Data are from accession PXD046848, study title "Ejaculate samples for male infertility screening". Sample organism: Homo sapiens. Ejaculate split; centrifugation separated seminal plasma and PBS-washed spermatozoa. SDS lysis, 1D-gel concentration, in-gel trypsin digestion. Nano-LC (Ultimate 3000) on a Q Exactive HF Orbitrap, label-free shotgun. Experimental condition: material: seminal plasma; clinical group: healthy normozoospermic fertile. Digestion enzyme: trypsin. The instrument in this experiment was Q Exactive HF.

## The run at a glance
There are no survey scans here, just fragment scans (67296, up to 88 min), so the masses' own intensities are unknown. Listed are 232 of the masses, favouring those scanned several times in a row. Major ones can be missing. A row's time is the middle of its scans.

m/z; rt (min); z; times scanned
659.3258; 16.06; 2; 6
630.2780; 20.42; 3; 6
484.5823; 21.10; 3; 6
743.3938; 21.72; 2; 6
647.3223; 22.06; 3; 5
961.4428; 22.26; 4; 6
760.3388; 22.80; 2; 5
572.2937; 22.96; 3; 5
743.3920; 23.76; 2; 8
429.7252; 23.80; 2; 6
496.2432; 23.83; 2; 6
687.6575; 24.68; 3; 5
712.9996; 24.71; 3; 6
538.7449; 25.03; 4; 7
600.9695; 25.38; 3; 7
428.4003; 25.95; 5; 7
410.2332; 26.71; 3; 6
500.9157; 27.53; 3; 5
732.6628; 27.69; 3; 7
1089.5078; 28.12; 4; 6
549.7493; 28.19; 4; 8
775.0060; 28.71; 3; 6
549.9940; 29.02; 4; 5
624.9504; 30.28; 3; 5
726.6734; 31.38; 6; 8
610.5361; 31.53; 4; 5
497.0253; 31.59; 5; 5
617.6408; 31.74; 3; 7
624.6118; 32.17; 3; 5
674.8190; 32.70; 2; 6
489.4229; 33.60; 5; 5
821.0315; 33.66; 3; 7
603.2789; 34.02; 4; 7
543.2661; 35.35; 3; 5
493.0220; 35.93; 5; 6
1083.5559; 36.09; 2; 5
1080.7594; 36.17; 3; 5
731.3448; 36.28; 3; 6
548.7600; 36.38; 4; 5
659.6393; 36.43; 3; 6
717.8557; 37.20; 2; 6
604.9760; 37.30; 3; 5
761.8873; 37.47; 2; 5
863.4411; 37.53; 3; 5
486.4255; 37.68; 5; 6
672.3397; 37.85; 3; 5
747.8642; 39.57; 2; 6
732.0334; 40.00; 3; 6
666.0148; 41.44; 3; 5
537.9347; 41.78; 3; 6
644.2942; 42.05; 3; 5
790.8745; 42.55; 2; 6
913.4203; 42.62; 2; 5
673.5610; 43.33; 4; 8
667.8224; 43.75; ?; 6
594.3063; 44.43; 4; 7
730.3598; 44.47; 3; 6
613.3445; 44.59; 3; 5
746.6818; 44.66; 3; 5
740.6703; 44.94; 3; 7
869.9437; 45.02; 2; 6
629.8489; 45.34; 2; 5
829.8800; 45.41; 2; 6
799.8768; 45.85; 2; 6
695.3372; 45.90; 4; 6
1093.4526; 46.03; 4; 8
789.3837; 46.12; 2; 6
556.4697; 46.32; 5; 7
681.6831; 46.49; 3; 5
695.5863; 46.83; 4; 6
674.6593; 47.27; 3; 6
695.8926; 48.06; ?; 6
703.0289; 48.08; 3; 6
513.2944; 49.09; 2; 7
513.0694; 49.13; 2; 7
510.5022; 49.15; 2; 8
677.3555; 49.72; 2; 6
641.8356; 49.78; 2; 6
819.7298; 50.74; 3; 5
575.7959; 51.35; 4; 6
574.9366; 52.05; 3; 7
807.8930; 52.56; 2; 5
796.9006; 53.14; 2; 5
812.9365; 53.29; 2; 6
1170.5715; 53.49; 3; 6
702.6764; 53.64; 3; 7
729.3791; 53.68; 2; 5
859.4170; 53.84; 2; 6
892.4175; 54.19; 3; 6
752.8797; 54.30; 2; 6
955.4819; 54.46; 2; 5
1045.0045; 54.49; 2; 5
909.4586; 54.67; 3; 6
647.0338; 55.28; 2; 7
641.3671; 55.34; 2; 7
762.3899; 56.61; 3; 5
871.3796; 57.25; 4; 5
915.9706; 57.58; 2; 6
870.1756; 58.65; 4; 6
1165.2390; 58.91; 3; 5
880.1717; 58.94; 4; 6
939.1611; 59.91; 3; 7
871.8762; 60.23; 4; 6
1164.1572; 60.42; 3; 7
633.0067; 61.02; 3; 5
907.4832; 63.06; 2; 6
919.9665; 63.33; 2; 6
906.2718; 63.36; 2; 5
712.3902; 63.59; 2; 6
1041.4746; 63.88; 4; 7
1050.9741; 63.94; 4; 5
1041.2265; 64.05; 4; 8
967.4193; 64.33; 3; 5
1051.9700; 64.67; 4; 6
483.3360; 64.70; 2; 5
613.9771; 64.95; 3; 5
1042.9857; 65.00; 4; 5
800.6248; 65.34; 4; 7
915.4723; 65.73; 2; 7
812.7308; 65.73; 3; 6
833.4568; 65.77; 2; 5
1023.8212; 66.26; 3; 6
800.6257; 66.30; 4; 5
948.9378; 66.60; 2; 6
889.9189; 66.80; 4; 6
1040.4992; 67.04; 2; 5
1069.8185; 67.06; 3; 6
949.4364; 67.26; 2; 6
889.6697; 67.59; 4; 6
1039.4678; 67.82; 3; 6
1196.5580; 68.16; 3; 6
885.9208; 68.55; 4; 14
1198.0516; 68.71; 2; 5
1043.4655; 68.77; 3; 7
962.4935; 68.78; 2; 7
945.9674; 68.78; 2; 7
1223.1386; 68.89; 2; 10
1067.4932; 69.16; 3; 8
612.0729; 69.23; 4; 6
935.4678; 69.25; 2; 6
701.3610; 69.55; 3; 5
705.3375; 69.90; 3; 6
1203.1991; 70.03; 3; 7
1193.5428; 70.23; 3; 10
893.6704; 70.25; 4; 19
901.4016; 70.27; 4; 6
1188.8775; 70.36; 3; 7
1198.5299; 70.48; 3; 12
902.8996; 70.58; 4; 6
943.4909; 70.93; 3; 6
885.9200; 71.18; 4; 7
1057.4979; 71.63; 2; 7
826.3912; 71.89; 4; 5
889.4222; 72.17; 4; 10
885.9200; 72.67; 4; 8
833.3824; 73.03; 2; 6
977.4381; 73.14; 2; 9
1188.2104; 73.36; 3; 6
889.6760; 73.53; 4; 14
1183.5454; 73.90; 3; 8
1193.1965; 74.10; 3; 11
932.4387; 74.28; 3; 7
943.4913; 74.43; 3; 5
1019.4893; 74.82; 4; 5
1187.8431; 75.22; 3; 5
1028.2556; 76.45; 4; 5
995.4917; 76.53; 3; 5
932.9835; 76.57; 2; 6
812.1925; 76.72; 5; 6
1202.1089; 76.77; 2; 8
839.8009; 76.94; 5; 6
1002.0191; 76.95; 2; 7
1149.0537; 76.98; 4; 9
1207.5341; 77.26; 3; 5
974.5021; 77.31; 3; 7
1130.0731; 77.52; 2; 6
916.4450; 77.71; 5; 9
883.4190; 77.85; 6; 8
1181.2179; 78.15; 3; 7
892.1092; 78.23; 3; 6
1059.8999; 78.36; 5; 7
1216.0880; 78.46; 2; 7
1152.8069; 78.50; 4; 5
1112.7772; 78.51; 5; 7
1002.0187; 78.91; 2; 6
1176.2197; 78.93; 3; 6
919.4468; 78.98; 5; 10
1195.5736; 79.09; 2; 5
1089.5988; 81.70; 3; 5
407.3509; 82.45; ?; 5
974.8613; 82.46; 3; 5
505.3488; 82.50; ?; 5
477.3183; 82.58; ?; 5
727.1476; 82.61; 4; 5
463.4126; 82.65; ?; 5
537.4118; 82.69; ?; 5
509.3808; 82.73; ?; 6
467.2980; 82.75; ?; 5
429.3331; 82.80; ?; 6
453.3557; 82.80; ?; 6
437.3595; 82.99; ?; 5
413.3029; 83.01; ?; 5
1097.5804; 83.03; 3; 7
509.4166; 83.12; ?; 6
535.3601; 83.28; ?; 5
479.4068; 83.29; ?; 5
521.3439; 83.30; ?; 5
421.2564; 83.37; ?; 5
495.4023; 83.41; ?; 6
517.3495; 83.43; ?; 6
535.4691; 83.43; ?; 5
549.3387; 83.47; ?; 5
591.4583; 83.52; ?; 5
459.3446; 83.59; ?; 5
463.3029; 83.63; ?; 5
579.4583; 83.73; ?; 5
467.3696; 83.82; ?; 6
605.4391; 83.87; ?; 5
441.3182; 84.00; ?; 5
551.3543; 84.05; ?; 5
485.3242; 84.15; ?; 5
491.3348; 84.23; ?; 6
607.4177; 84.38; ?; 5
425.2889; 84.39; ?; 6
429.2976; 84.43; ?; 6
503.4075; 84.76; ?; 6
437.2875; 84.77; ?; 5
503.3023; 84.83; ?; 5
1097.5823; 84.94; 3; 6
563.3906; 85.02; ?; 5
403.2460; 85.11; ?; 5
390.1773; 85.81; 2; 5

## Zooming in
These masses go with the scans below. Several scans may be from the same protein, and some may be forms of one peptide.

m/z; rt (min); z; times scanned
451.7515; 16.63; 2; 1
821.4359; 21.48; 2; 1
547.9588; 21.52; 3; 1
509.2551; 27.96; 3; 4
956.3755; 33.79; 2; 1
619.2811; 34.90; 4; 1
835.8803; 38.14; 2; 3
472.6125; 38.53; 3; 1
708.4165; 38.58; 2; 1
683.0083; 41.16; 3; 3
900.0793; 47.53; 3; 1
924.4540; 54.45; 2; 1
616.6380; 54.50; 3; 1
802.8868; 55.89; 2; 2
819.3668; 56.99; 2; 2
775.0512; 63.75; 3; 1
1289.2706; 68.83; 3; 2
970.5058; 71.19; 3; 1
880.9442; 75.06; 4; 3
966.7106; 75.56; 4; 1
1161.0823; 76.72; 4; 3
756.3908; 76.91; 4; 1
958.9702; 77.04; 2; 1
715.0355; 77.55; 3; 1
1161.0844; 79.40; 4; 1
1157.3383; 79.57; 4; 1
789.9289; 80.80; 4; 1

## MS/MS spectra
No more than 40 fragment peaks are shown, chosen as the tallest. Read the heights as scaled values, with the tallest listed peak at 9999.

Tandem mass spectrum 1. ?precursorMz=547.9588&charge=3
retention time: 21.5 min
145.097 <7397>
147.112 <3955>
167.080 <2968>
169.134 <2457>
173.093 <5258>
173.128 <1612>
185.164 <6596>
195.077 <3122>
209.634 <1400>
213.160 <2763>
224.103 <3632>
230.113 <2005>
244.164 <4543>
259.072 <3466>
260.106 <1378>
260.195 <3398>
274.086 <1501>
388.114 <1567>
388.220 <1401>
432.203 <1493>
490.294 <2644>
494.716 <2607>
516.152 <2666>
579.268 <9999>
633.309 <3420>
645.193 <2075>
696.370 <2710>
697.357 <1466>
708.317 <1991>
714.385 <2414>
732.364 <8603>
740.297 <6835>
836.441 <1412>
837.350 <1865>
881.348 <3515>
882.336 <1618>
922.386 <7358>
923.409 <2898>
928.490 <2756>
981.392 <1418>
Fragment annotation:
y1+ +K: 147.11
y2+ +P: 244.16
y5+ +C(cam)TQ: 633.31
y6+ +V: 732.36
y8+ +PV: 928.49
b2+ +VL: 213.16
b7+: 714.39
b7-H2O+: 696.37
b7-NH3+: 697.36
a2+: 185.16
Potential peptides:
- VLTQASNPVVC(cam)TQPK (90%)
Source protein: Transmembrane protease serine 2 (TMPRSS2, O15393)

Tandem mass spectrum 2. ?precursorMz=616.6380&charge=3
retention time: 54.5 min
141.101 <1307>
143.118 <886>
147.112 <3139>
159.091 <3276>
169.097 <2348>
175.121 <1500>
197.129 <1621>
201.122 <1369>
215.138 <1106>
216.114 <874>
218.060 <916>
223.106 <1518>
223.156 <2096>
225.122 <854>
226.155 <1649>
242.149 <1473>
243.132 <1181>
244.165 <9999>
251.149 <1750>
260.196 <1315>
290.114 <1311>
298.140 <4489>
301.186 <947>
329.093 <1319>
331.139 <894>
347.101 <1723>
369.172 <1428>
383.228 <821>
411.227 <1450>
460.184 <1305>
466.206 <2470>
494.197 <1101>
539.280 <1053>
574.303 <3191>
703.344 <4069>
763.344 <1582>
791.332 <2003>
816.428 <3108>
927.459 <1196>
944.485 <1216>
Fragment annotation:
y1+ +K: 147.11
y2+ +P: 244.17
y5+ +GC(cam)I: 574.30
y6+ +E: 703.34
y7+ +I: 816.43
y8+ +Q: 944.49
b4+: 494.20
b7+ +PAE: 791.33
y2-H2O+: 226.16
y8-NH3+: 927.46
b3-H2O+: 290.11
a2+: 223.11
a4+: 466.21
a7+: 763.34
internal PA-CO: 141.10
internal PA: 169.10
internal EI-CO: 215.14
internal GC(cam): 218.06
internal EI-H2O: 225.12
internal IQ: 242.15
internal EI: 243.13
internal PAE: 298.14
internal EGC(cam)-H2O: 329.09
internal SGW: 331.14
internal EGC(cam): 347.10
internal IEGC(cam): 460.18
internal PAEIQ: 539.28
imm(W): 159.09
Potential peptides:
- YSGWPAEIQIEGC(cam)IPK (99%)
Source protein: Protein FAM3B (FAM3B, P58499)

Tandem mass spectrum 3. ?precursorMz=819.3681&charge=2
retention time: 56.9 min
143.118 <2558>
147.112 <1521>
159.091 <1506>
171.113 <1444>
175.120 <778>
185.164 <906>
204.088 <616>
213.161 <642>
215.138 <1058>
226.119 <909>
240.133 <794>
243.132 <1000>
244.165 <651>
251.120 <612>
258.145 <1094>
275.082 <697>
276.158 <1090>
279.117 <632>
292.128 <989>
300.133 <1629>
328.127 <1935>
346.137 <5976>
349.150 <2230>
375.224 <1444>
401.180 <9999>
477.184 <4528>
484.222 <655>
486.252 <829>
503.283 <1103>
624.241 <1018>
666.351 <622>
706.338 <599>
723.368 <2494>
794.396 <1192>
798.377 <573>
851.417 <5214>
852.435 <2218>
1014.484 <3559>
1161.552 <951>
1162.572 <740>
Fragment annotation:
y1+ +K: 147.11
y2+ +E: 276.16
y3+ +V: 375.22
y4+ +Q: 503.28
y5+ +Y: 666.35
y6+ +G: 723.37
y7+ +A: 794.40
y8+ +G: 851.42
y9+ +Y: 1014.48
y10+ +F: 1161.55
b3+ +(pyro)-QSF: 346.14
b4+ +M: 477.18
b5+ +F: 624.24
y2-H2O+: 258.15
y4-NH3+: 486.25
y6-NH3+: 706.34
b3-H2O+: 328.13
internal FM-CO: 251.12
internal FM: 279.12
internal YQ: 292.13
internal GYQ: 349.15
Potential peptides:
- (pyro)-QSFMFYGAGYQVEK (99%)
Source protein: Transmembrane protease serine 2 (TMPRSS2, O15393)

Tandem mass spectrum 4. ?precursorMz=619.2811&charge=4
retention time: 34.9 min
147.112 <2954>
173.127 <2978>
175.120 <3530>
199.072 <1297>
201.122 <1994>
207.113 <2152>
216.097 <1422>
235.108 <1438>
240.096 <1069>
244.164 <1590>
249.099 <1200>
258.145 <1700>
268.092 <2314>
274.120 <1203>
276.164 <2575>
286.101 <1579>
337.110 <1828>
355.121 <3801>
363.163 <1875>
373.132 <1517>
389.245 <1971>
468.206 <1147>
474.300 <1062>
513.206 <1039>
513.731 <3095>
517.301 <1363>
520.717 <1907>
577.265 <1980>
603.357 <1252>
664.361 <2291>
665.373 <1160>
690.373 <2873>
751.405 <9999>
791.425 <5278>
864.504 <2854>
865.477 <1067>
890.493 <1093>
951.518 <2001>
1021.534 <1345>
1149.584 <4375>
Fragment annotation: none
Potential peptides: no peptide assigned

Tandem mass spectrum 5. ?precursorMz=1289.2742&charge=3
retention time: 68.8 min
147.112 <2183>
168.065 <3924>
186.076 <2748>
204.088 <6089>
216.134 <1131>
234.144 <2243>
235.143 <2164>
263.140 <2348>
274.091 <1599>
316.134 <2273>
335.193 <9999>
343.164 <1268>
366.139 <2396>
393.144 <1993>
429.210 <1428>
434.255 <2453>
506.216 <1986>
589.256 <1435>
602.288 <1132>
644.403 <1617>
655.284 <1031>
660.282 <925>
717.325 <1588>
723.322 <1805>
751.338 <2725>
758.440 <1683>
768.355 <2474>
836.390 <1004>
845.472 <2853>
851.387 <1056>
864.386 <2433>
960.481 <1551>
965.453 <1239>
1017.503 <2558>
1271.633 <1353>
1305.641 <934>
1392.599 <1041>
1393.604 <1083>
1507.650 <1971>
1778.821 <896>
Fragment annotation:
y1+ +K: 147.11
y2+ +S: 234.14
y3+ +T: 335.19
y4+ +V: 434.26
y6+ +PL: 644.40
y8+ +GG: 758.44
y9+ +S: 845.47
y10+ +D: 960.48
y11+ +G: 1017.50
y15+: 1507.65
b2+ +YV: 263.14
b5+ +YDN: 655.28
b6+ +L: 768.36
y2-H2O+: 216.13
b6-NH3+: 751.34
b8-NH3+: 965.45
a2+: 235.14
internal PAM(ox): 316.13
internal PAM(ox)IC(cam)A: 660.28
Potential peptides:
- YVYDNLITPAM(ox)IC(cam)AGFLQGNVDSC(cam)QGDSGGPLVTSK selected as M+2 (80%)
Source protein: Transmembrane protease serine 2 (TMPRSS2, O15393), if the peptide is right

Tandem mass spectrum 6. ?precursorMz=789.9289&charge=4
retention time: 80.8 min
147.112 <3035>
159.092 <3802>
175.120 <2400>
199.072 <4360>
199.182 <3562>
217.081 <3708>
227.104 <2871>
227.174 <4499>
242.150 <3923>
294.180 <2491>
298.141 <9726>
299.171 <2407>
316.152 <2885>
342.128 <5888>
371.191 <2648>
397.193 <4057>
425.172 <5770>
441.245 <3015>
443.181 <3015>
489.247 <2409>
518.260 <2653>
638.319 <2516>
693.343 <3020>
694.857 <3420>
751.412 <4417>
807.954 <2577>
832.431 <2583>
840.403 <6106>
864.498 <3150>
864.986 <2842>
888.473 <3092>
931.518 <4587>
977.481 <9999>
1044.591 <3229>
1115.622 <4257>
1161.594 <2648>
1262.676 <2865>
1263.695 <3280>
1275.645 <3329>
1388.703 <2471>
Fragment annotation:
y1+ +R: 175.12
y5+: 693.34
y6+ +F: 840.40
y7+ +H: 977.48
y7++: 489.25
y9+ +AI: 1161.59
y10+ +N: 1275.65
y10++: 638.32
y11+ +L: 1388.70
y11++: 694.86
y12++ +L: 751.41
y13++ +L: 807.95
y14++ +L: 864.50
y22++: 1263.70
b2+ +IQ: 242.15
b3+ +E: 371.19
b4+ +F: 518.26
b8+: 888.47
internal DT-H2O: 199.07
internal LL-CO: 199.18
internal DT: 217.08
internal PE: 227.10
internal LL: 227.17
internal DTV-H2O: 298.14
internal LNA: 299.17
internal DTV: 316.15
internal PED: 342.13
internal PEDT: 443.18
imm(W): 159.09
Potential peptides:
- IQEFLSGLPEDTVLLLLNAIHFQGFWR (99%)
Source protein: Alpha-2-antiplasmin (SERPINF2, P08697)

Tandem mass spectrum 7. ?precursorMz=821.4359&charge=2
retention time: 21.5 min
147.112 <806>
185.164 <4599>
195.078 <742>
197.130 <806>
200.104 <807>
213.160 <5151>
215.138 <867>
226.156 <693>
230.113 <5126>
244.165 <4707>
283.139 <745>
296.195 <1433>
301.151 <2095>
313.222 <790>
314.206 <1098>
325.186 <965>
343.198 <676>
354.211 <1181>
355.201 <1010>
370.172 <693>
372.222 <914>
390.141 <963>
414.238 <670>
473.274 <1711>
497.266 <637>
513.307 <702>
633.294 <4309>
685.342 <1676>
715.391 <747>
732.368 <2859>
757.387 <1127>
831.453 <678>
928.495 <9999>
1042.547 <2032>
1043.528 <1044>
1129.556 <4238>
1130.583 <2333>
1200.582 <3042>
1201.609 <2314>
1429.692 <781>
The same neutral mass as scan 1, in a different charge state and at about the same time. Shared peaks include scan 1's b2+, y1+, y2+, y5+, y6+ and y8+.
Fragment annotation:
y1+ +K: 147.11
y2+ +P: 244.17
y3+ +Q: 372.22
y4+ +T: 473.27
y5+ +C(cam): 633.29
y6+ +V: 732.37
y7+ +V: 831.45
y8+ +P: 928.50
y9+ +N: 1042.55
y10+ +S: 1129.56
y11+ +A: 1200.58
y13+ +TQ: 1429.69
b2+ +VL: 213.16
b3+ +T: 314.21
b5+ +QA: 513.31
y2-H2O+: 226.16
y3-H2O+: 354.21
y3-NH3+: 355.20
b3-H2O+: 296.20
a2+: 185.16
internal PV: 197.13
internal QA: 200.10
internal LT: 215.14
internal TQ: 230.11
internal TQA-H2O: 283.14
internal TQA: 301.15
internal LTQ-H2O: 325.19
internal LTQ: 343.20
internal ASNP: 370.17
internal C(cam)TQ: 390.14
Potential peptides:
- VLTQASNPVVC(cam)TQPK (99%)
Source protein: Transmembrane protease serine 2 (TMPRSS2, O15393)

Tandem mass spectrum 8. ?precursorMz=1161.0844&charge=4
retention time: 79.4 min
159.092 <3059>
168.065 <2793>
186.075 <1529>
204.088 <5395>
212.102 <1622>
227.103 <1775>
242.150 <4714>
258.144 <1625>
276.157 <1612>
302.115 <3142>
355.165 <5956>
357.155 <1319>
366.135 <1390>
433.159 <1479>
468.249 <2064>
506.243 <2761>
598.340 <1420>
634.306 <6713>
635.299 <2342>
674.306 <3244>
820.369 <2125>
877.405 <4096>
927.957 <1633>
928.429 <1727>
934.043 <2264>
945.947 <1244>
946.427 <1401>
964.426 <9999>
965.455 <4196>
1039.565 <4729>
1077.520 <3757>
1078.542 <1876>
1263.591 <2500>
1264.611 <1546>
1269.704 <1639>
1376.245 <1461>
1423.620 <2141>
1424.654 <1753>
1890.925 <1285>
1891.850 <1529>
Fragment annotation:
y2+ +EK: 276.16
y4+ +TE: 506.24
y6+ +GA: 634.31
y7+ +W: 820.37
y8+ +G: 877.41
y9+ +S: 964.43
y10+ +I: 1077.52
y11+ +W: 1263.59
y12+ +C(cam): 1423.62
y16++: 945.95
b2+ +LQ: 242.15
b11+: 1269.70
b16++: 934.04
b18++ +PN: 1039.57
b24++: 1376.25
y2-H2O+: 258.14
y9-H2O+: 946.43
internal PN: 212.10
internal PE: 227.10
internal PGMM(ox): 433.16
internal LQPE: 468.25
imm(W): 159.09
Potential peptides:
- LQKPLTFNDLVKPVC(cam)LPNPGMM(ox)LQPEQLC(cam)WISGWGATEEK (45%)
- LQKPLTFNDLVKPVC(cam)LPNPGM(ox)MLQPEQLC(cam)WISGWGATEEK (40%)
Source protein: Transmembrane protease serine 2 (TMPRSS2, O15393)

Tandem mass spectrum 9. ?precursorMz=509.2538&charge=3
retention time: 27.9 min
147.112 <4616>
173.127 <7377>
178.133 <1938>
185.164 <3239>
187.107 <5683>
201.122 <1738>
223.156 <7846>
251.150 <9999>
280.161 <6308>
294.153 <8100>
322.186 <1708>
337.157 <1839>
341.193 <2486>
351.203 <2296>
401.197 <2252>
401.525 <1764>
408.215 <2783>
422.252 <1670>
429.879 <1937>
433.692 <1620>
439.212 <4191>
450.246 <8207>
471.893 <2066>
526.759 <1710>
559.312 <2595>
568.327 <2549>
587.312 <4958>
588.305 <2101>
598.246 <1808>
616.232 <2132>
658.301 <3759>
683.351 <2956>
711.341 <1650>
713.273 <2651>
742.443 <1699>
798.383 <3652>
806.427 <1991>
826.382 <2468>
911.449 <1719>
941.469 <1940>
Fragment annotation: none
Potential peptides: none found

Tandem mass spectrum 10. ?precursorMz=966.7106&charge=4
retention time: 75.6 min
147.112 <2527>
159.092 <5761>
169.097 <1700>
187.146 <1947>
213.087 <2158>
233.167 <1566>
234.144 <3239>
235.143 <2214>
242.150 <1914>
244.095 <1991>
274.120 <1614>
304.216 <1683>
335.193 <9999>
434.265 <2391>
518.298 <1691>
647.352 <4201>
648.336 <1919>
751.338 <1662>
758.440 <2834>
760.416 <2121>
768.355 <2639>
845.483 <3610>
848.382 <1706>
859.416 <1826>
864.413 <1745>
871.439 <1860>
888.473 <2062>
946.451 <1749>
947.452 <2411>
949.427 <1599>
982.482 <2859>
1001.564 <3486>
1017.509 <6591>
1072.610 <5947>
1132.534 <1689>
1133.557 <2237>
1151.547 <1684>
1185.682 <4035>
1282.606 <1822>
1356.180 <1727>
Fragment annotation:
y1+ +K: 147.11
y2+ +S: 234.14
y3+ +T: 335.19
y4+ +V: 434.27
y8+: 758.44
y9+ +S: 845.48
y11+ +GD: 1017.51
b6+: 768.36
b8+ +IT: 982.48
y3-H2O++: 159.09
b6-NH3+: 751.34
b7-NH3+: 864.41
b10-NH3+: 1133.56
a2+: 235.14
internal PA: 169.10
internal LQ: 242.15
internal IC(cam): 274.12
Potential peptides:
- YVYDNLITPAM(ox)IC(cam)AGFLQGNVDSC(cam)QGDSGGPLVTSK (90%)
Source protein: Transmembrane protease serine 2 (TMPRSS2, O15393)

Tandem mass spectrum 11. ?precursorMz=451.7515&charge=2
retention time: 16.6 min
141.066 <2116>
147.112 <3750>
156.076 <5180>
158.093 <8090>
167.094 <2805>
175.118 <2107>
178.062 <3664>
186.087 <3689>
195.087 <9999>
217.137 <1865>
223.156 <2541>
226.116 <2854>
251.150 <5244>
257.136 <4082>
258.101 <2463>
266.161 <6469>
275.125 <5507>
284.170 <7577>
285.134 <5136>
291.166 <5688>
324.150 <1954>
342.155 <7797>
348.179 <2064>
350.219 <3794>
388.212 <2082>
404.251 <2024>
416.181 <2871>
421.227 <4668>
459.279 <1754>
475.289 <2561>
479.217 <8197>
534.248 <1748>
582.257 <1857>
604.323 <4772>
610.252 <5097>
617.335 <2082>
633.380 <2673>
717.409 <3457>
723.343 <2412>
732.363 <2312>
Fragment annotation:
y1+ +K: 147.11
y3+ +GS: 291.17
y4+ +L: 404.25
y5+ +A: 475.29
y6+ +E: 604.32
y7+ +I: 717.41
b2+ +NA: 186.09
a2+: 158.09
Potential peptides:
- NAIEALGSK (99%)
Source protein: Protein FAM3B (FAM3B, P58499)
Another precursor seems to contribute: GHFHMIVIHHK (3+), giving b2+ 195.09, y2+ 284.17, b3+ 342.16, y3+ 421.23, b4+ 479.22, b5+ 610.25, y5+ 633.38, b6+ 723.34

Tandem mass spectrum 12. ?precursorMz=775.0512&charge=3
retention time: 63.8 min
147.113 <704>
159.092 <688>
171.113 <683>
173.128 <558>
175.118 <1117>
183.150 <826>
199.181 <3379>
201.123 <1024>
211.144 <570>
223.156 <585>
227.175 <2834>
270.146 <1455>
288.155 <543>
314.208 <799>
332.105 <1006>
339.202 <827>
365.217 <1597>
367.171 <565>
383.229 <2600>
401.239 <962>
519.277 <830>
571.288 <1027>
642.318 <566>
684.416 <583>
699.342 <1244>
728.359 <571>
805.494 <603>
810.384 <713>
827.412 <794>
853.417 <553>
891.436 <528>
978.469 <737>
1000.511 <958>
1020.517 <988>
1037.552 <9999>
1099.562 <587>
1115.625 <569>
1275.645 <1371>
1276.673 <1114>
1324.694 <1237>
Fragment annotation:
y1+ +R: 175.12
y6+: 853.42
y8+ +VF: 1099.56
b9+: 978.47
imm(W): 159.09
Potential peptides:
- AYRPGVYGNVM(ox)VFTDWIYR (60%)
Source protein: Transmembrane protease serine 2 (TMPRSS2, O15393), if the peptide is right

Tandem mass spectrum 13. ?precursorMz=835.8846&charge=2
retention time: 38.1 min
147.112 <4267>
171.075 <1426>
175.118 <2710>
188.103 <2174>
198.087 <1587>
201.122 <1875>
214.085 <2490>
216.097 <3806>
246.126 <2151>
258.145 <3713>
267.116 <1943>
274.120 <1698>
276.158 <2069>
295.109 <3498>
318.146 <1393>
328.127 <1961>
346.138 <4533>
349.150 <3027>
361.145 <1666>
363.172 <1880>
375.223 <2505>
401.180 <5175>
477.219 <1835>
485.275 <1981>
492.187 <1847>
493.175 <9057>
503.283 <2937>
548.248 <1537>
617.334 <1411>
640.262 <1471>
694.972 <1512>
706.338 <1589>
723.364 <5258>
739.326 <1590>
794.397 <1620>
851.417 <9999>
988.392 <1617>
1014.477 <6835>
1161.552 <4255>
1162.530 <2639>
Against scan 3, the neutral mass is about 33.03 Da heavier. The peaks in common include scan 3's y2+, y3+, y4+, y6+, y7+, y8+, y9+ and y10+.
Fragment annotation:
y1+ +K: 147.11
y2+ +E: 276.16
y3+ +V: 375.22
y4+ +Q: 503.28
y6+ +GY: 723.36
y7+ +A: 794.40
y8+ +G: 851.42
y9+ +Y: 1014.48
y10+ +F: 1161.55
b2+ +QS: 216.10
b3+ +F: 363.17
y2-H2O+: 258.15
y4-H2O+: 485.28
y6-NH3+: 706.34
b2-H2O+: 198.09
b3-NH3+: 346.14
b4-H2O+: 492.19
b4-NH3+: 493.18
b9-NH3+: 988.39
a2+: 188.10
internal FM(ox)-CO: 267.12
internal FM(ox): 295.11
internal GYQ: 349.15
Potential peptides:
- QSFM(ox)FYGAGYQVEK (90%)
Source protein: Transmembrane protease serine 2 (TMPRSS2, O15393)

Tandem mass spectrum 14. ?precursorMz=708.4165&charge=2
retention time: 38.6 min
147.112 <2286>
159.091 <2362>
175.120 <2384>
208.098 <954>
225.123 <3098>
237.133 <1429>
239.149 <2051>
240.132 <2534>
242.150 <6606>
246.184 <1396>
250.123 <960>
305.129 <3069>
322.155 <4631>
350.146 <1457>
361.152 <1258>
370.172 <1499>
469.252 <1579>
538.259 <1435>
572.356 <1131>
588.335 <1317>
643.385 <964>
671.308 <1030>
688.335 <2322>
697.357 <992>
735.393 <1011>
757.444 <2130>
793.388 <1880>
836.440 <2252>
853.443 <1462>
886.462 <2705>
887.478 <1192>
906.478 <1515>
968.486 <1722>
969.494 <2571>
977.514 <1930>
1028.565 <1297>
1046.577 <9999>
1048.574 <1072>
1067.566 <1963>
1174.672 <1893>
Fragment annotation:
y1+ +K: 147.11
y2+ +V: 246.18
y5+ +NDL: 588.34
y6+ +F: 735.39
y7+ +T: 836.44
y9+ +PL: 1046.58
y10+ +K: 1174.67
b2+ +LQ: 242.15
y9-H2O+: 1028.57
b2-NH3+: 225.12
Potential peptides:
- LQKPLTFNDLVK (99%)
Source protein: Transmembrane protease serine 2 (TMPRSS2, O15393)

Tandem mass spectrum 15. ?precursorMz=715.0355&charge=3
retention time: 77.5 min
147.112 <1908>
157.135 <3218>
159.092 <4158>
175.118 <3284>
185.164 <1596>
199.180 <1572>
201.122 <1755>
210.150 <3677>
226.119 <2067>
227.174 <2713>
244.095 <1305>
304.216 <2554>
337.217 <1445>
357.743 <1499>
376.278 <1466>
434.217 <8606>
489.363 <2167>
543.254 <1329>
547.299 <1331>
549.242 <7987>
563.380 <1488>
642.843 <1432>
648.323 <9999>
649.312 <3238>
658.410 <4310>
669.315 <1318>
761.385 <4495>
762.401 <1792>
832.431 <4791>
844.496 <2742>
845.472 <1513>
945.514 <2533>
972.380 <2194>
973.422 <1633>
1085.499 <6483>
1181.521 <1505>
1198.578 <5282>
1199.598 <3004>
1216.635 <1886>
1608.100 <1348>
Fragment annotation:
y1+ +R: 175.12
y3+ +C(cam)V: 434.22
y4+ +N(deam): 549.24
y5+ +V: 648.32
y6+ +I: 761.39
y7+ +A: 832.43
y8+ +L: 945.51
b10+: 1085.50
b10++: 543.25
b11+ +L: 1198.58
internal LL-CO: 199.18
internal LS: 201.12
internal LL: 227.17
Potential peptides:
- GELSGHFEDLLLAIVN(deam)C(cam)VR (90%)
Source protein: Annexin A3 (ANXA3, P12429)

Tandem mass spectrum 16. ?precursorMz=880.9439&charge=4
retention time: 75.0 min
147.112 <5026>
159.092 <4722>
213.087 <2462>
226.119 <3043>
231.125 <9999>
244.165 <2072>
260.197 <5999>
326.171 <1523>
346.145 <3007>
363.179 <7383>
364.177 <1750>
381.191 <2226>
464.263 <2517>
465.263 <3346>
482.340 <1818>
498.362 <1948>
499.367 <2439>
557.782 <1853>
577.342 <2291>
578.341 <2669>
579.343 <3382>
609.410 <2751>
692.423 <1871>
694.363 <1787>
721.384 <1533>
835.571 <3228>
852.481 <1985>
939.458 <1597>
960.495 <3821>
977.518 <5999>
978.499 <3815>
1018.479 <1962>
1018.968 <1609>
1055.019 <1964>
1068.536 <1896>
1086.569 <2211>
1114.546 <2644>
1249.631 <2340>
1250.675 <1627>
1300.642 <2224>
Fragment annotation:
y1+ +K: 147.11
y2+ +L: 260.20
y7+: 721.38
y10+ +GAQ: 977.52
y11+ +H: 1114.55
y11++: 557.78
y12+ +W: 1300.64
y19++: 1018.48
b3+ +DKH: 381.19
y10-NH3+: 960.50
b2-H2O+: 226.12
b3-H2O+: 363.18
internal PD: 213.09
internal PDL: 326.17
imm(W): 159.09
Potential peptides:
- DKHPDLPLAVYHVSGEFAMLWHGAQAGAFDLK (90%)
Source protein: Delta-aminolevulinic acid dehydratase (ALAD, P13716)

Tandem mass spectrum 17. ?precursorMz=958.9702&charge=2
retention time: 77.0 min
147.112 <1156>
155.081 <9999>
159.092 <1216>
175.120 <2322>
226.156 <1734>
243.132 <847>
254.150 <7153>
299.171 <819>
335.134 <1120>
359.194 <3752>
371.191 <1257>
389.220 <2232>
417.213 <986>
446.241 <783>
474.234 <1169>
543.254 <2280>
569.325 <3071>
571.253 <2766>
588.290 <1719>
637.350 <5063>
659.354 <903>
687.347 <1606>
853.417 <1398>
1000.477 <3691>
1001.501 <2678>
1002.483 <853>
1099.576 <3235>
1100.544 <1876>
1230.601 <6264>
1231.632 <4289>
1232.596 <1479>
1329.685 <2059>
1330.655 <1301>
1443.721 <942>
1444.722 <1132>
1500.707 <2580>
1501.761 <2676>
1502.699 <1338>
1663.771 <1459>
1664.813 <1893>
Fragment annotation:
y1+ +R: 175.12
y4+ +WIY: 637.35
y6+ +TD: 853.42
y7+ +F: 1000.48
y8+ +V: 1099.58
y9+ +M: 1230.60
y10+ +V: 1329.69
y11+ +N: 1443.72
y12+ +G: 1500.71
y13+ +Y: 1663.77
b2+ +PG: 155.08
b3+ +V: 254.15
b4+ +Y: 417.21
b5+ +G: 474.23
b7+ +NV: 687.35
b6-NH3+: 571.25
a3+: 226.16
a4+: 389.22
a5+: 446.24
a7+: 659.35
internal YGN: 335.13
imm(W): 159.09
y11+ iso1: 1444.72
Potential peptides:
- PGVYGNVMVFTDWIYR (99%)
Source protein: Transmembrane protease serine 2 (TMPRSS2, O15393)

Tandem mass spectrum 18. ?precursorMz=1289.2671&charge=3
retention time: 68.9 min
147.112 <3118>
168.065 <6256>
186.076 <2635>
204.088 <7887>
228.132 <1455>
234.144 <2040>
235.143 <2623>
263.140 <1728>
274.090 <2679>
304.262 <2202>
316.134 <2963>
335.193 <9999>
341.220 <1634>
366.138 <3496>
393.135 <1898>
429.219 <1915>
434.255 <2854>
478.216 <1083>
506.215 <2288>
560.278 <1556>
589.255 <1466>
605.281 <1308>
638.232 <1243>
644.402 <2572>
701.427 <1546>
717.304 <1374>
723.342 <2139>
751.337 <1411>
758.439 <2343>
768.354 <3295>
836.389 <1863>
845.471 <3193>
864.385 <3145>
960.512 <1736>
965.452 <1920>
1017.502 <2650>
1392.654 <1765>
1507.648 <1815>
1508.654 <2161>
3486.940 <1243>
Fragment annotation:
y1+ +K: 147.11
y2+ +S: 234.14
y3+ +T: 335.19
y4+ +V: 434.26
y6+ +PL: 644.40
y7+ +G: 701.43
y8+ +G: 758.44
y9+ +S: 845.47
y10+ +D: 960.51
y11+ +G: 1017.50
y14+ +SC(cam)Q: 1392.65
y15+ +D: 1507.65
b2+ +YV: 263.14
b6+: 768.35
b6-NH3+: 751.34
b8-NH3+: 965.45
a2+: 235.14
internal NL: 228.13
internal PAM(ox): 316.13
internal NLI: 341.22
internal PAM(ox)I: 429.22
y15+ iso1: 1508.65
Potential peptides:
- YVYDNLITPAM(ox)IC(cam)AGFLQGNVDSC(cam)QGDSGGPLVTSK selected as M+2 (45%)
- YVYDNLITPAM(ox)IC(cam)AGFLQGN(deam)VDSC(cam)QGDSGGPLVTSK selected as M+1 (25%)
- YVYDNLITPAM(ox)IC(cam)AGFLQ(deam)GNVDSC(cam)QGDSGGPLVTSK selected as M+1 (10%)
Source protein: Transmembrane protease serine 2 (TMPRSS2, O15393)

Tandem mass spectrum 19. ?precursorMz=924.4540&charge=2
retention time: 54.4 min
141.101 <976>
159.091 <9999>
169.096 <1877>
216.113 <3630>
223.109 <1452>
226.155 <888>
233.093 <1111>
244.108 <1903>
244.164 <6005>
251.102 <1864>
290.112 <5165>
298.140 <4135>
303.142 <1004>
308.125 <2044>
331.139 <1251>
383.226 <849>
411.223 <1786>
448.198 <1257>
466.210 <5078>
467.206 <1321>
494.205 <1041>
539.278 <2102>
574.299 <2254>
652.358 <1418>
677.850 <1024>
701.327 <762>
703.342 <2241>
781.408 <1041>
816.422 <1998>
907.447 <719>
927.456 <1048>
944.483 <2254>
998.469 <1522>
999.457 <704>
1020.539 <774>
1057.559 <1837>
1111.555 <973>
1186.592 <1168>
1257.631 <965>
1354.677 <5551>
The same neutral mass as scan 2, in a different charge state and at about the same time. Recurring here: that scan's b4+, y2+, y5+, y6+, y7+ and y8+.
Fragment annotation:
y2+ +PK: 244.16
y5+ +GC(cam)I: 574.30
y6+ +E: 703.34
y7+ +I: 816.42
y8+ +Q: 944.48
y9+ +I: 1057.56
y10+ +E: 1186.59
y11+ +A: 1257.63
y12+ +P: 1354.68
y12++: 677.85
b2+ +YS: 251.10
b3+ +G: 308.13
b4+ +W: 494.21
y2-H2O+: 226.16
y8-NH3+: 927.46
b2-H2O+: 233.09
b3-H2O+: 290.11
a2+: 223.11
internal PA-CO: 141.10
internal PA: 169.10
internal GW-CO: 216.11
internal GW: 244.11
internal PAE: 298.14
internal SGW: 331.14
internal PAEI: 411.22
internal PAEIQ: 539.28
imm(W): 159.09
Potential peptides:
- YSGWPAEIQIEGC(cam)IPK (99%)
Source protein: Protein FAM3B (FAM3B, P58499)

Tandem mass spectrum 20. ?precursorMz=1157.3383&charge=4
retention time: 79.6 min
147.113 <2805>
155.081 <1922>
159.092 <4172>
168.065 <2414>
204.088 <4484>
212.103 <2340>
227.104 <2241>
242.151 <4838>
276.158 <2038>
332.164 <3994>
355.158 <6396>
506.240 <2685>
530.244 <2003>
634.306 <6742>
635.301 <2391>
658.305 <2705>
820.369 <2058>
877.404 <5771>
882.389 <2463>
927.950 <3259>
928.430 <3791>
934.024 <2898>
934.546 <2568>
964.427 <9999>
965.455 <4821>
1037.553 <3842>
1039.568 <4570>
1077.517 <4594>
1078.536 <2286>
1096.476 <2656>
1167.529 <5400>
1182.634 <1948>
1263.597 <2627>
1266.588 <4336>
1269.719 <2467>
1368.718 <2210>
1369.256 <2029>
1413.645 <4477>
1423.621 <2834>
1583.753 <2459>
Fragment annotation:
y1+ +K: 147.11
y2+ +E: 276.16
y4+ +TE: 506.24
y6+ +GA: 634.31
y7+ +W: 820.37
y8+ +G: 877.40
y9+ +S: 964.43
y10+ +I: 1077.52
y11+ +W: 1263.60
y12+ +C(cam): 1423.62
y33+++: 1266.59
b2+ +LQ: 242.15
b11+: 1269.72
b16++: 934.02
b18++ +PN: 1039.57
internal PG: 155.08
internal PN: 212.10
internal QPE: 355.16
internal PGMML: 530.24
internal PGMMLQ: 658.31
imm(W): 159.09
Potential peptides:
- LQKPLTFNDLVKPVC(cam)LPNPGMMLQPEQLC(cam)WISGWGATEEK selected as M+1 (70%)
- LQKPLTFNDLVKPVC(cam)LPN(deam)PGMMLQPEQLC(cam)WISGWGATEEK (15%)
- LQKPLTFNDLVKPVC(cam)LPNPGMMLQ(deam)PEQLC(cam)WISGWGATEEK (5%)
Source protein: Transmembrane protease serine 2 (TMPRSS2, O15393)

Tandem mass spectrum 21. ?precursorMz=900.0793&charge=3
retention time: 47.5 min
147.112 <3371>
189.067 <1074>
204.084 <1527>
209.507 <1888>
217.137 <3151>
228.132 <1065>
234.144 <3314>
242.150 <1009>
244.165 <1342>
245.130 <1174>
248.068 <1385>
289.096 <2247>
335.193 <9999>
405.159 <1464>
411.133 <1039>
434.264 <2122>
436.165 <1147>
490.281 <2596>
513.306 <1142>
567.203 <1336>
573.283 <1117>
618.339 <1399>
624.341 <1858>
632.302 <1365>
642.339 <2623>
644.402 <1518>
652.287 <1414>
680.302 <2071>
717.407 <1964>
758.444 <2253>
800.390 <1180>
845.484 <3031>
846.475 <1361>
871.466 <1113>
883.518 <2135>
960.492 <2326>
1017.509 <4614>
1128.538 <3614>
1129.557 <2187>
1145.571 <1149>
Compared with scan 10, the neutral mass is about 1165.60 Da lighter. The peaks in common include scan 10's y1+, y2+, y3+, y4+, y8+, y9+ and y11+.
Fragment annotation:
y1+ +K: 147.11
y2+ +S: 234.14
y3+ +T: 335.19
y4+ +V: 434.26
y6+ +PL: 644.40
y8+ +GG: 758.44
y9+ +S: 845.48
y10+ +D: 960.49
y11+ +G: 1017.51
y12+ +Q: 1145.57
y12++: 573.28
b2+ +MI: 245.13
b3+ +C(cam): 405.16
b6+ +AGF: 680.30
y12-NH3+: 1128.54
a2+: 217.14
a6+: 652.29
internal LQ: 242.15
internal SC(cam): 248.07
internal C(cam)Q: 289.10
internal C(cam)AGF: 436.17
Potential peptides:
- MIC(cam)AGFLQGNVDSC(cam)QGDSGGPLVTSK (99%)
Source protein: Transmembrane protease serine 2 (TMPRSS2, O15393)

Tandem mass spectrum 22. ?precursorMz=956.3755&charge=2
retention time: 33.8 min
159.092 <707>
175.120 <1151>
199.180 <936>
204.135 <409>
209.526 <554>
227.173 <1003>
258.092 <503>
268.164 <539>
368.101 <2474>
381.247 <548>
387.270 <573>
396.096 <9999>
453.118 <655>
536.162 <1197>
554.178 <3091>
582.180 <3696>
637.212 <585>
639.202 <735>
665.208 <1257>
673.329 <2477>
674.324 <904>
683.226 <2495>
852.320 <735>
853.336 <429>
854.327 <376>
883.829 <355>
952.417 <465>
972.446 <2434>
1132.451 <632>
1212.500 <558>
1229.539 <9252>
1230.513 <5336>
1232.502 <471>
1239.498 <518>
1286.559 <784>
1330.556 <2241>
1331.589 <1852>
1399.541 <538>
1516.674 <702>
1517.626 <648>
Fragment annotation:
y1+ +R: 175.12
y5+: 673.33
y8+ +PSD: 972.45
y9+ +C(cam): 1132.45
y10+ +P: 1229.54
y11+ +T: 1330.56
y12+ +W: 1516.67
b3+ +C(pyrocam)DH: 396.10
b4+ +W: 582.18
b5+ +T: 683.23
y10-NH3+: 1212.50
b5-H2O+: 665.21
a3+: 368.10
internal PC(cam): 258.09
imm(W): 159.09
Potential peptides:
- C(pyrocam)DHWTPC(cam)PSDTYAYR (70%)
Source protein: Protein FAM3B (FAM3B, P58499), if the peptide is right

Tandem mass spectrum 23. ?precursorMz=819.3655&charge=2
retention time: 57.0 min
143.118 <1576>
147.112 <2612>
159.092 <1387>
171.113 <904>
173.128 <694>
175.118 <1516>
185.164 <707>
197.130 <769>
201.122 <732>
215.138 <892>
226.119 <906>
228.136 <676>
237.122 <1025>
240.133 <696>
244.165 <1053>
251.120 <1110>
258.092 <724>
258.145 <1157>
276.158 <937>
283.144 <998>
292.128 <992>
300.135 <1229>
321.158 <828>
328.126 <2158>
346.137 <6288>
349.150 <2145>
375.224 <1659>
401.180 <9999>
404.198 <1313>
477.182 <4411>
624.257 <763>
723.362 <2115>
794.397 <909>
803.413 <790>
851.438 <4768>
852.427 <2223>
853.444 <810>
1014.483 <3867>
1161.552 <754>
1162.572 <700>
The same precursor as scan 3 and at about the same time. The peaks in common include scan 3's b4+, y1+, y2+, y3+, y6+, y7+, y9+ and y10+.
Fragment annotation:
y1+ +K: 147.11
y2+ +E: 276.16
y3+ +V: 375.22
y6+ +GYQ: 723.36
y7+ +A: 794.40
y8+ +G: 851.44
y9+ +Y: 1014.48
y10+ +F: 1161.55
b3+ +(pyro)-QSF: 346.14
b4+ +M: 477.18
b5+ +F: 624.26
y2-H2O+: 258.15
b3-H2O+: 328.13
internal YQ: 292.13
internal GYQ: 349.15
Potential peptides:
- (pyro)-QSFMFYGAGYQVEK (99%)
Source protein: Transmembrane protease serine 2 (TMPRSS2, O15393)

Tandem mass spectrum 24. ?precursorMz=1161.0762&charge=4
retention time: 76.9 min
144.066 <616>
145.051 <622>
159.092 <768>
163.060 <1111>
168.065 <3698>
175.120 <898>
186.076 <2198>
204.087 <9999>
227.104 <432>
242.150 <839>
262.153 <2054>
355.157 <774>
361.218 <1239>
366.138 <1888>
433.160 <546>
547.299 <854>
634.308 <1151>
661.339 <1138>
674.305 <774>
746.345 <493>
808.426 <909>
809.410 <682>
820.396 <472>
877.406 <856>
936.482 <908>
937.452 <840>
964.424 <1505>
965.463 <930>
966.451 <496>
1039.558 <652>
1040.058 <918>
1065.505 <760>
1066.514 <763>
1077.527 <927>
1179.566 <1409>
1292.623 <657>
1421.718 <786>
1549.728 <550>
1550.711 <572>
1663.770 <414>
Fragment annotation:
y6+: 634.31
y7+ +W: 820.40
y8+ +G: 877.41
y9+ +S: 964.42
y10+ +I: 1077.53
y18++: 1066.51
b2+ +LQ: 242.15
imm(W): 159.09
Potential peptides:
- LQKPLTFNDLVKPVC(cam)LPNPGMM(ox)LQPEQLC(cam)WISGWGATEEK (30%)
- LQKPLTFNDLVKPVC(cam)LPNPGM(ox)MLQPEQLC(cam)WISGWGATEEK (30%)
Source protein: Transmembrane protease serine 2 (TMPRSS2, O15393), if the peptide is right

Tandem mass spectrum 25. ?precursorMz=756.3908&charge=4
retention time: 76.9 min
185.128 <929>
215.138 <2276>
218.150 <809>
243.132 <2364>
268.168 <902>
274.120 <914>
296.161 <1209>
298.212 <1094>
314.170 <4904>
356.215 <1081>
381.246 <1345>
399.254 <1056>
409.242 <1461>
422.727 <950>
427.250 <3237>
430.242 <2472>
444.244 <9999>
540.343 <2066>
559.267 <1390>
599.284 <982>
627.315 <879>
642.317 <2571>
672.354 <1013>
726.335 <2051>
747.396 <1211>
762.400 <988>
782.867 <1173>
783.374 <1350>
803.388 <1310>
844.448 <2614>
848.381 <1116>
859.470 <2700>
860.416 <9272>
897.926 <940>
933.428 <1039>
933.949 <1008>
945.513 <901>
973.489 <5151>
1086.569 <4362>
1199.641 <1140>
Fragment annotation:
y2+ +AK: 218.15
y7+: 747.40
y8+ +P: 844.45
y8++: 422.73
y9+ +T: 945.51
b13++: 726.34
b14++ +L: 782.87
b15++ +M: 848.38
b16++ +V: 897.93
b17++ +A: 933.43
b14++ iso1: 783.37
Potential peptides:
- DDLKGDLSGHFEHLMVALVTPPAVFDAK (90%)
Source protein: Annexin A3 (ANXA3, P12429)
Another precursor seems to contribute: ELAILLGMLDPAEK (2+), giving b2+ 243.13, b3+ 314.17, b4+ 427.25, y4+ 444.24, y5+ 559.27, y6+ 672.35, y7+ 803.39, y8+ 860.42, y9+ 973.49, y10+ 1086.57

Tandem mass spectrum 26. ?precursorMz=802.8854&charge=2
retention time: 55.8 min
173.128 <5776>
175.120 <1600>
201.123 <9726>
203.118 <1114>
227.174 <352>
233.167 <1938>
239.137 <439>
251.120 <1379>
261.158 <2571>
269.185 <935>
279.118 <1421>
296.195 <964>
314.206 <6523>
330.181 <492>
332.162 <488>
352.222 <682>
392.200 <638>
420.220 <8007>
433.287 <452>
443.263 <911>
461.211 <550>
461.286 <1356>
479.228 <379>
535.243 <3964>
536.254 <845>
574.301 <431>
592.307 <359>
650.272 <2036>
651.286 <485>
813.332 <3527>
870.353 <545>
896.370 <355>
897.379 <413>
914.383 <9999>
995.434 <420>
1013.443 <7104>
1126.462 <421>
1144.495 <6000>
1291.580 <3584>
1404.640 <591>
Fragment annotation:
y1+ +R: 175.12
y4+ +GST: 420.22
y5+ +D: 535.24
y6+ +D: 650.27
y7+ +Y: 813.33
y8+ +T: 914.38
y9+ +V: 1013.44
y10+ +M: 1144.50
y12+ +LF: 1404.64
b2+ +SL: 201.12
b3+ +L: 314.21
b5+ +FM: 592.31
y8-H2O+: 896.37
y9-H2O+: 995.43
y10-H2O+: 1126.46
b3-H2O+: 296.20
b4-H2O+: 443.26
b5-H2O+: 574.30
a2+: 173.13
internal LL: 227.17
internal LF: 261.16
internal MVT: 332.16
internal LFM: 392.20
internal FMVT: 479.23
Potential peptides:
- SLLFMVTYDDGSTR (99%)
Source protein: Protein FAM3B (FAM3B, P58499)

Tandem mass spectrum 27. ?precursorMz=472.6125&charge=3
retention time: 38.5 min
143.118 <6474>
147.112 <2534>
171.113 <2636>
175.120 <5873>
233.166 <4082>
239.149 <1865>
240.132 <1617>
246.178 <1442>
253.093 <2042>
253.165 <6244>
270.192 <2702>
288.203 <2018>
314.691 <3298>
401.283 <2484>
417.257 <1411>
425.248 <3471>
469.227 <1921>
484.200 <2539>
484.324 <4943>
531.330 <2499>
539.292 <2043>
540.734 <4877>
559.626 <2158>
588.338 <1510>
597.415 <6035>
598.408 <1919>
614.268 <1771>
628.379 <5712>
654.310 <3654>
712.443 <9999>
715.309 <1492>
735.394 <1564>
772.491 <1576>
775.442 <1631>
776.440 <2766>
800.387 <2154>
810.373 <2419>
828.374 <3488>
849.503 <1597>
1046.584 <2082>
The same neutral mass as scan 14, at another charge and at about the same time. Shared peaks include scan 14's y1+, y2+, y5+, y6+ and y9+.
Fragment annotation:
y1+ +K: 147.11
y2+ +V: 246.18
y5+ +NDL: 588.34
y6+ +F: 735.39
y9+ +PLT: 1046.58
Potential peptides:
- LQKPLTFNDLVK (75%)
Source protein: Transmembrane protease serine 2 (TMPRSS2, O15393), if the peptide is right

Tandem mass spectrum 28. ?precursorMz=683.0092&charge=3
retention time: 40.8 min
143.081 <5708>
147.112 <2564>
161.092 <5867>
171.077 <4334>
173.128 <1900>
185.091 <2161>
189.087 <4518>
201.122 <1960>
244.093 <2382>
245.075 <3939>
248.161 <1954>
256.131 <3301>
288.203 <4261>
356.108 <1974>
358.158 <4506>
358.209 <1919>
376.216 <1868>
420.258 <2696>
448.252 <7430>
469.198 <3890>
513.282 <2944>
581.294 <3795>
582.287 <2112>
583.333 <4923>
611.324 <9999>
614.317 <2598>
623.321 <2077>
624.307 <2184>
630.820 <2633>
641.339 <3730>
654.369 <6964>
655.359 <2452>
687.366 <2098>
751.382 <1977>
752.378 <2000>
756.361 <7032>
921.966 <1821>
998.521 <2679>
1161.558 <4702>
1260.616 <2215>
Fragment annotation: none
Potential peptides: no peptide assigned

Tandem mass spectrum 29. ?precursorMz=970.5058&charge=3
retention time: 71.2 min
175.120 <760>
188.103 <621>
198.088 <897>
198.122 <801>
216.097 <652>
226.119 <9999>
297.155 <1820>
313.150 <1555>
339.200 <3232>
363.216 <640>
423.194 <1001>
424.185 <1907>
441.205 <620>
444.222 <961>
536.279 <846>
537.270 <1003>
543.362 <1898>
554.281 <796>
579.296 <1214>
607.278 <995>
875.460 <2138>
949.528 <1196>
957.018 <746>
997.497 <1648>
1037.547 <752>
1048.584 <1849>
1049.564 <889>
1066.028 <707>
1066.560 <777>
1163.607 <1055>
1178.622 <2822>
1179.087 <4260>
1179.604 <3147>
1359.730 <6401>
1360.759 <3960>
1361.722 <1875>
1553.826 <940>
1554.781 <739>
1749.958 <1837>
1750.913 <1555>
Fragment annotation:
y1+ +R: 175.12
y5+: 543.36
y9+: 949.53
y10+ +V: 1048.58
y11+ +D: 1163.61
y13+ +PV: 1359.73
y15+ +GH: 1553.83
y17+ +PV: 1749.96
y17++: 875.46
y18++ +Y: 957.02
y22++: 1178.62
b2+ +QS: 216.10
b3+ +P: 313.15
b4+ +Q: 441.21
b9+: 997.50
b2-H2O+: 198.09
b4-H2O+: 423.19
b4-NH3+: 424.19
b5-H2O+: 536.28
b5-NH3+: 537.27
a2+: 188.10
internal PQ: 226.12
internal PQA: 297.16
internal PQAF: 444.22
Potential peptides:
- QSPQLPQAFYPVGHPVDVSFGDLLAAR (99%)
Source protein: Peptidyl-glycine alpha-amidating monooxygenase (PAM, P19021)

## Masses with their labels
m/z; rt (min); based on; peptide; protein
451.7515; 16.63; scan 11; NAIEALGSK; FAM3B
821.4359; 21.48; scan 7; VLTQASNPVVC(cam)TQPK; TMPRSS2
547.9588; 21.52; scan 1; VLTQASNPVVC(cam)TQPK; TMPRSS2
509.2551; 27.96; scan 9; unknown; -
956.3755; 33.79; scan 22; C(pyrocam)DHWTPC(cam)PSDTYAYR (uncertain); FAM3B, if the peptide is right
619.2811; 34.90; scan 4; unknown; -
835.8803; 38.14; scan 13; QSFM(ox)FYGAGYQVEK; TMPRSS2
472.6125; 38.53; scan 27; LQKPLTFNDLVK (uncertain); TMPRSS2, if the peptide is right
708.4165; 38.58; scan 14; LQKPLTFNDLVK; TMPRSS2
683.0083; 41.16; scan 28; unknown; -
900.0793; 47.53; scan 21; MIC(cam)AGFLQGNVDSC(cam)QGDSGGPLVTSK; TMPRSS2
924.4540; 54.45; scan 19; YSGWPAEIQIEGC(cam)IPK; FAM3B
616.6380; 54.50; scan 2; YSGWPAEIQIEGC(cam)IPK; FAM3B
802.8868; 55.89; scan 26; SLLFMVTYDDGSTR; FAM3B
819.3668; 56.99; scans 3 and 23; (pyro)-QSFMFYGAGYQVEK; TMPRSS2
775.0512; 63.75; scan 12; AYRPGVYGNVM(ox)VFTDWIYR (uncertain); TMPRSS2, if the peptide is right
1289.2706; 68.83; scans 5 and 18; YVYDNLITPAM(ox)IC(cam)AGFLQGNVDSC(cam)QGDSGGPLVTSK selected as M+2 (uncertain); TMPRSS2, if the peptide is right
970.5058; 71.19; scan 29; QSPQLPQAFYPVGHPVDVSFGDLLAAR; PAM
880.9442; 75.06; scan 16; DKHPDLPLAVYHVSGEFAMLWHGAQAGAFDLK; ALAD
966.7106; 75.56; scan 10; YVYDNLITPAM(ox)IC(cam)AGFLQGNVDSC(cam)QGDSGGPLVTSK; TMPRSS2
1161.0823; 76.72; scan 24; LQKPLTFNDLVKPVC(cam)LPNPGMM(ox)LQPEQLC(cam)WISGWGATEEK (only a guess); TMPRSS2, if the peptide is right
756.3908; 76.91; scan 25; DDLKGDLSGHFEHLMVALVTPPAVFDAK; ANXA3
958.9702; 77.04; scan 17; PGVYGNVMVFTDWIYR; TMPRSS2
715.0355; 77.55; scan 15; GELSGHFEDLLLAIVN(deam)C(cam)VR; ANXA3
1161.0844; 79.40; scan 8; LQKPLTFNDLVKPVC(cam)LPNPGMM(ox)LQPEQLC(cam)WISGWGATEEK (site uncertain); TMPRSS2
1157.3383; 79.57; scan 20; LQKPLTFNDLVKPVC(cam)LPNPGMMLQPEQLC(cam)WISGWGATEEK selected as M+1 (uncertain); TMPRSS2
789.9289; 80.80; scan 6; IQEFLSGLPEDTVLLLLNAIHFQGFWR; SERPINF2

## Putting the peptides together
- Scans 1, 3, 7, 8, 10, 13, 14, 17, 18, 20, 21 and 23: 7 peptides of Transmembrane protease serine 2 (TMPRSS2, O15393). These scans cover residues 56-70, 317-330, 351-390, 414-449 and 471-486 of its 492 residues. Scans 5, 12, 24 and 27 may belong here too.
- Scans 2, 11, 19 and 26: 3 peptides of Protein FAM3B (FAM3B, P58499). These scans cover residues 149-162, 169-177 and 217-232 of its 235 residues. Scan 22 may belong here too.
- Scans 15 and 25: 2 peptides of Annexin A3 (ANXA3, P12429). These scans cover residues 70-97 and 230-248 of its 323 residues.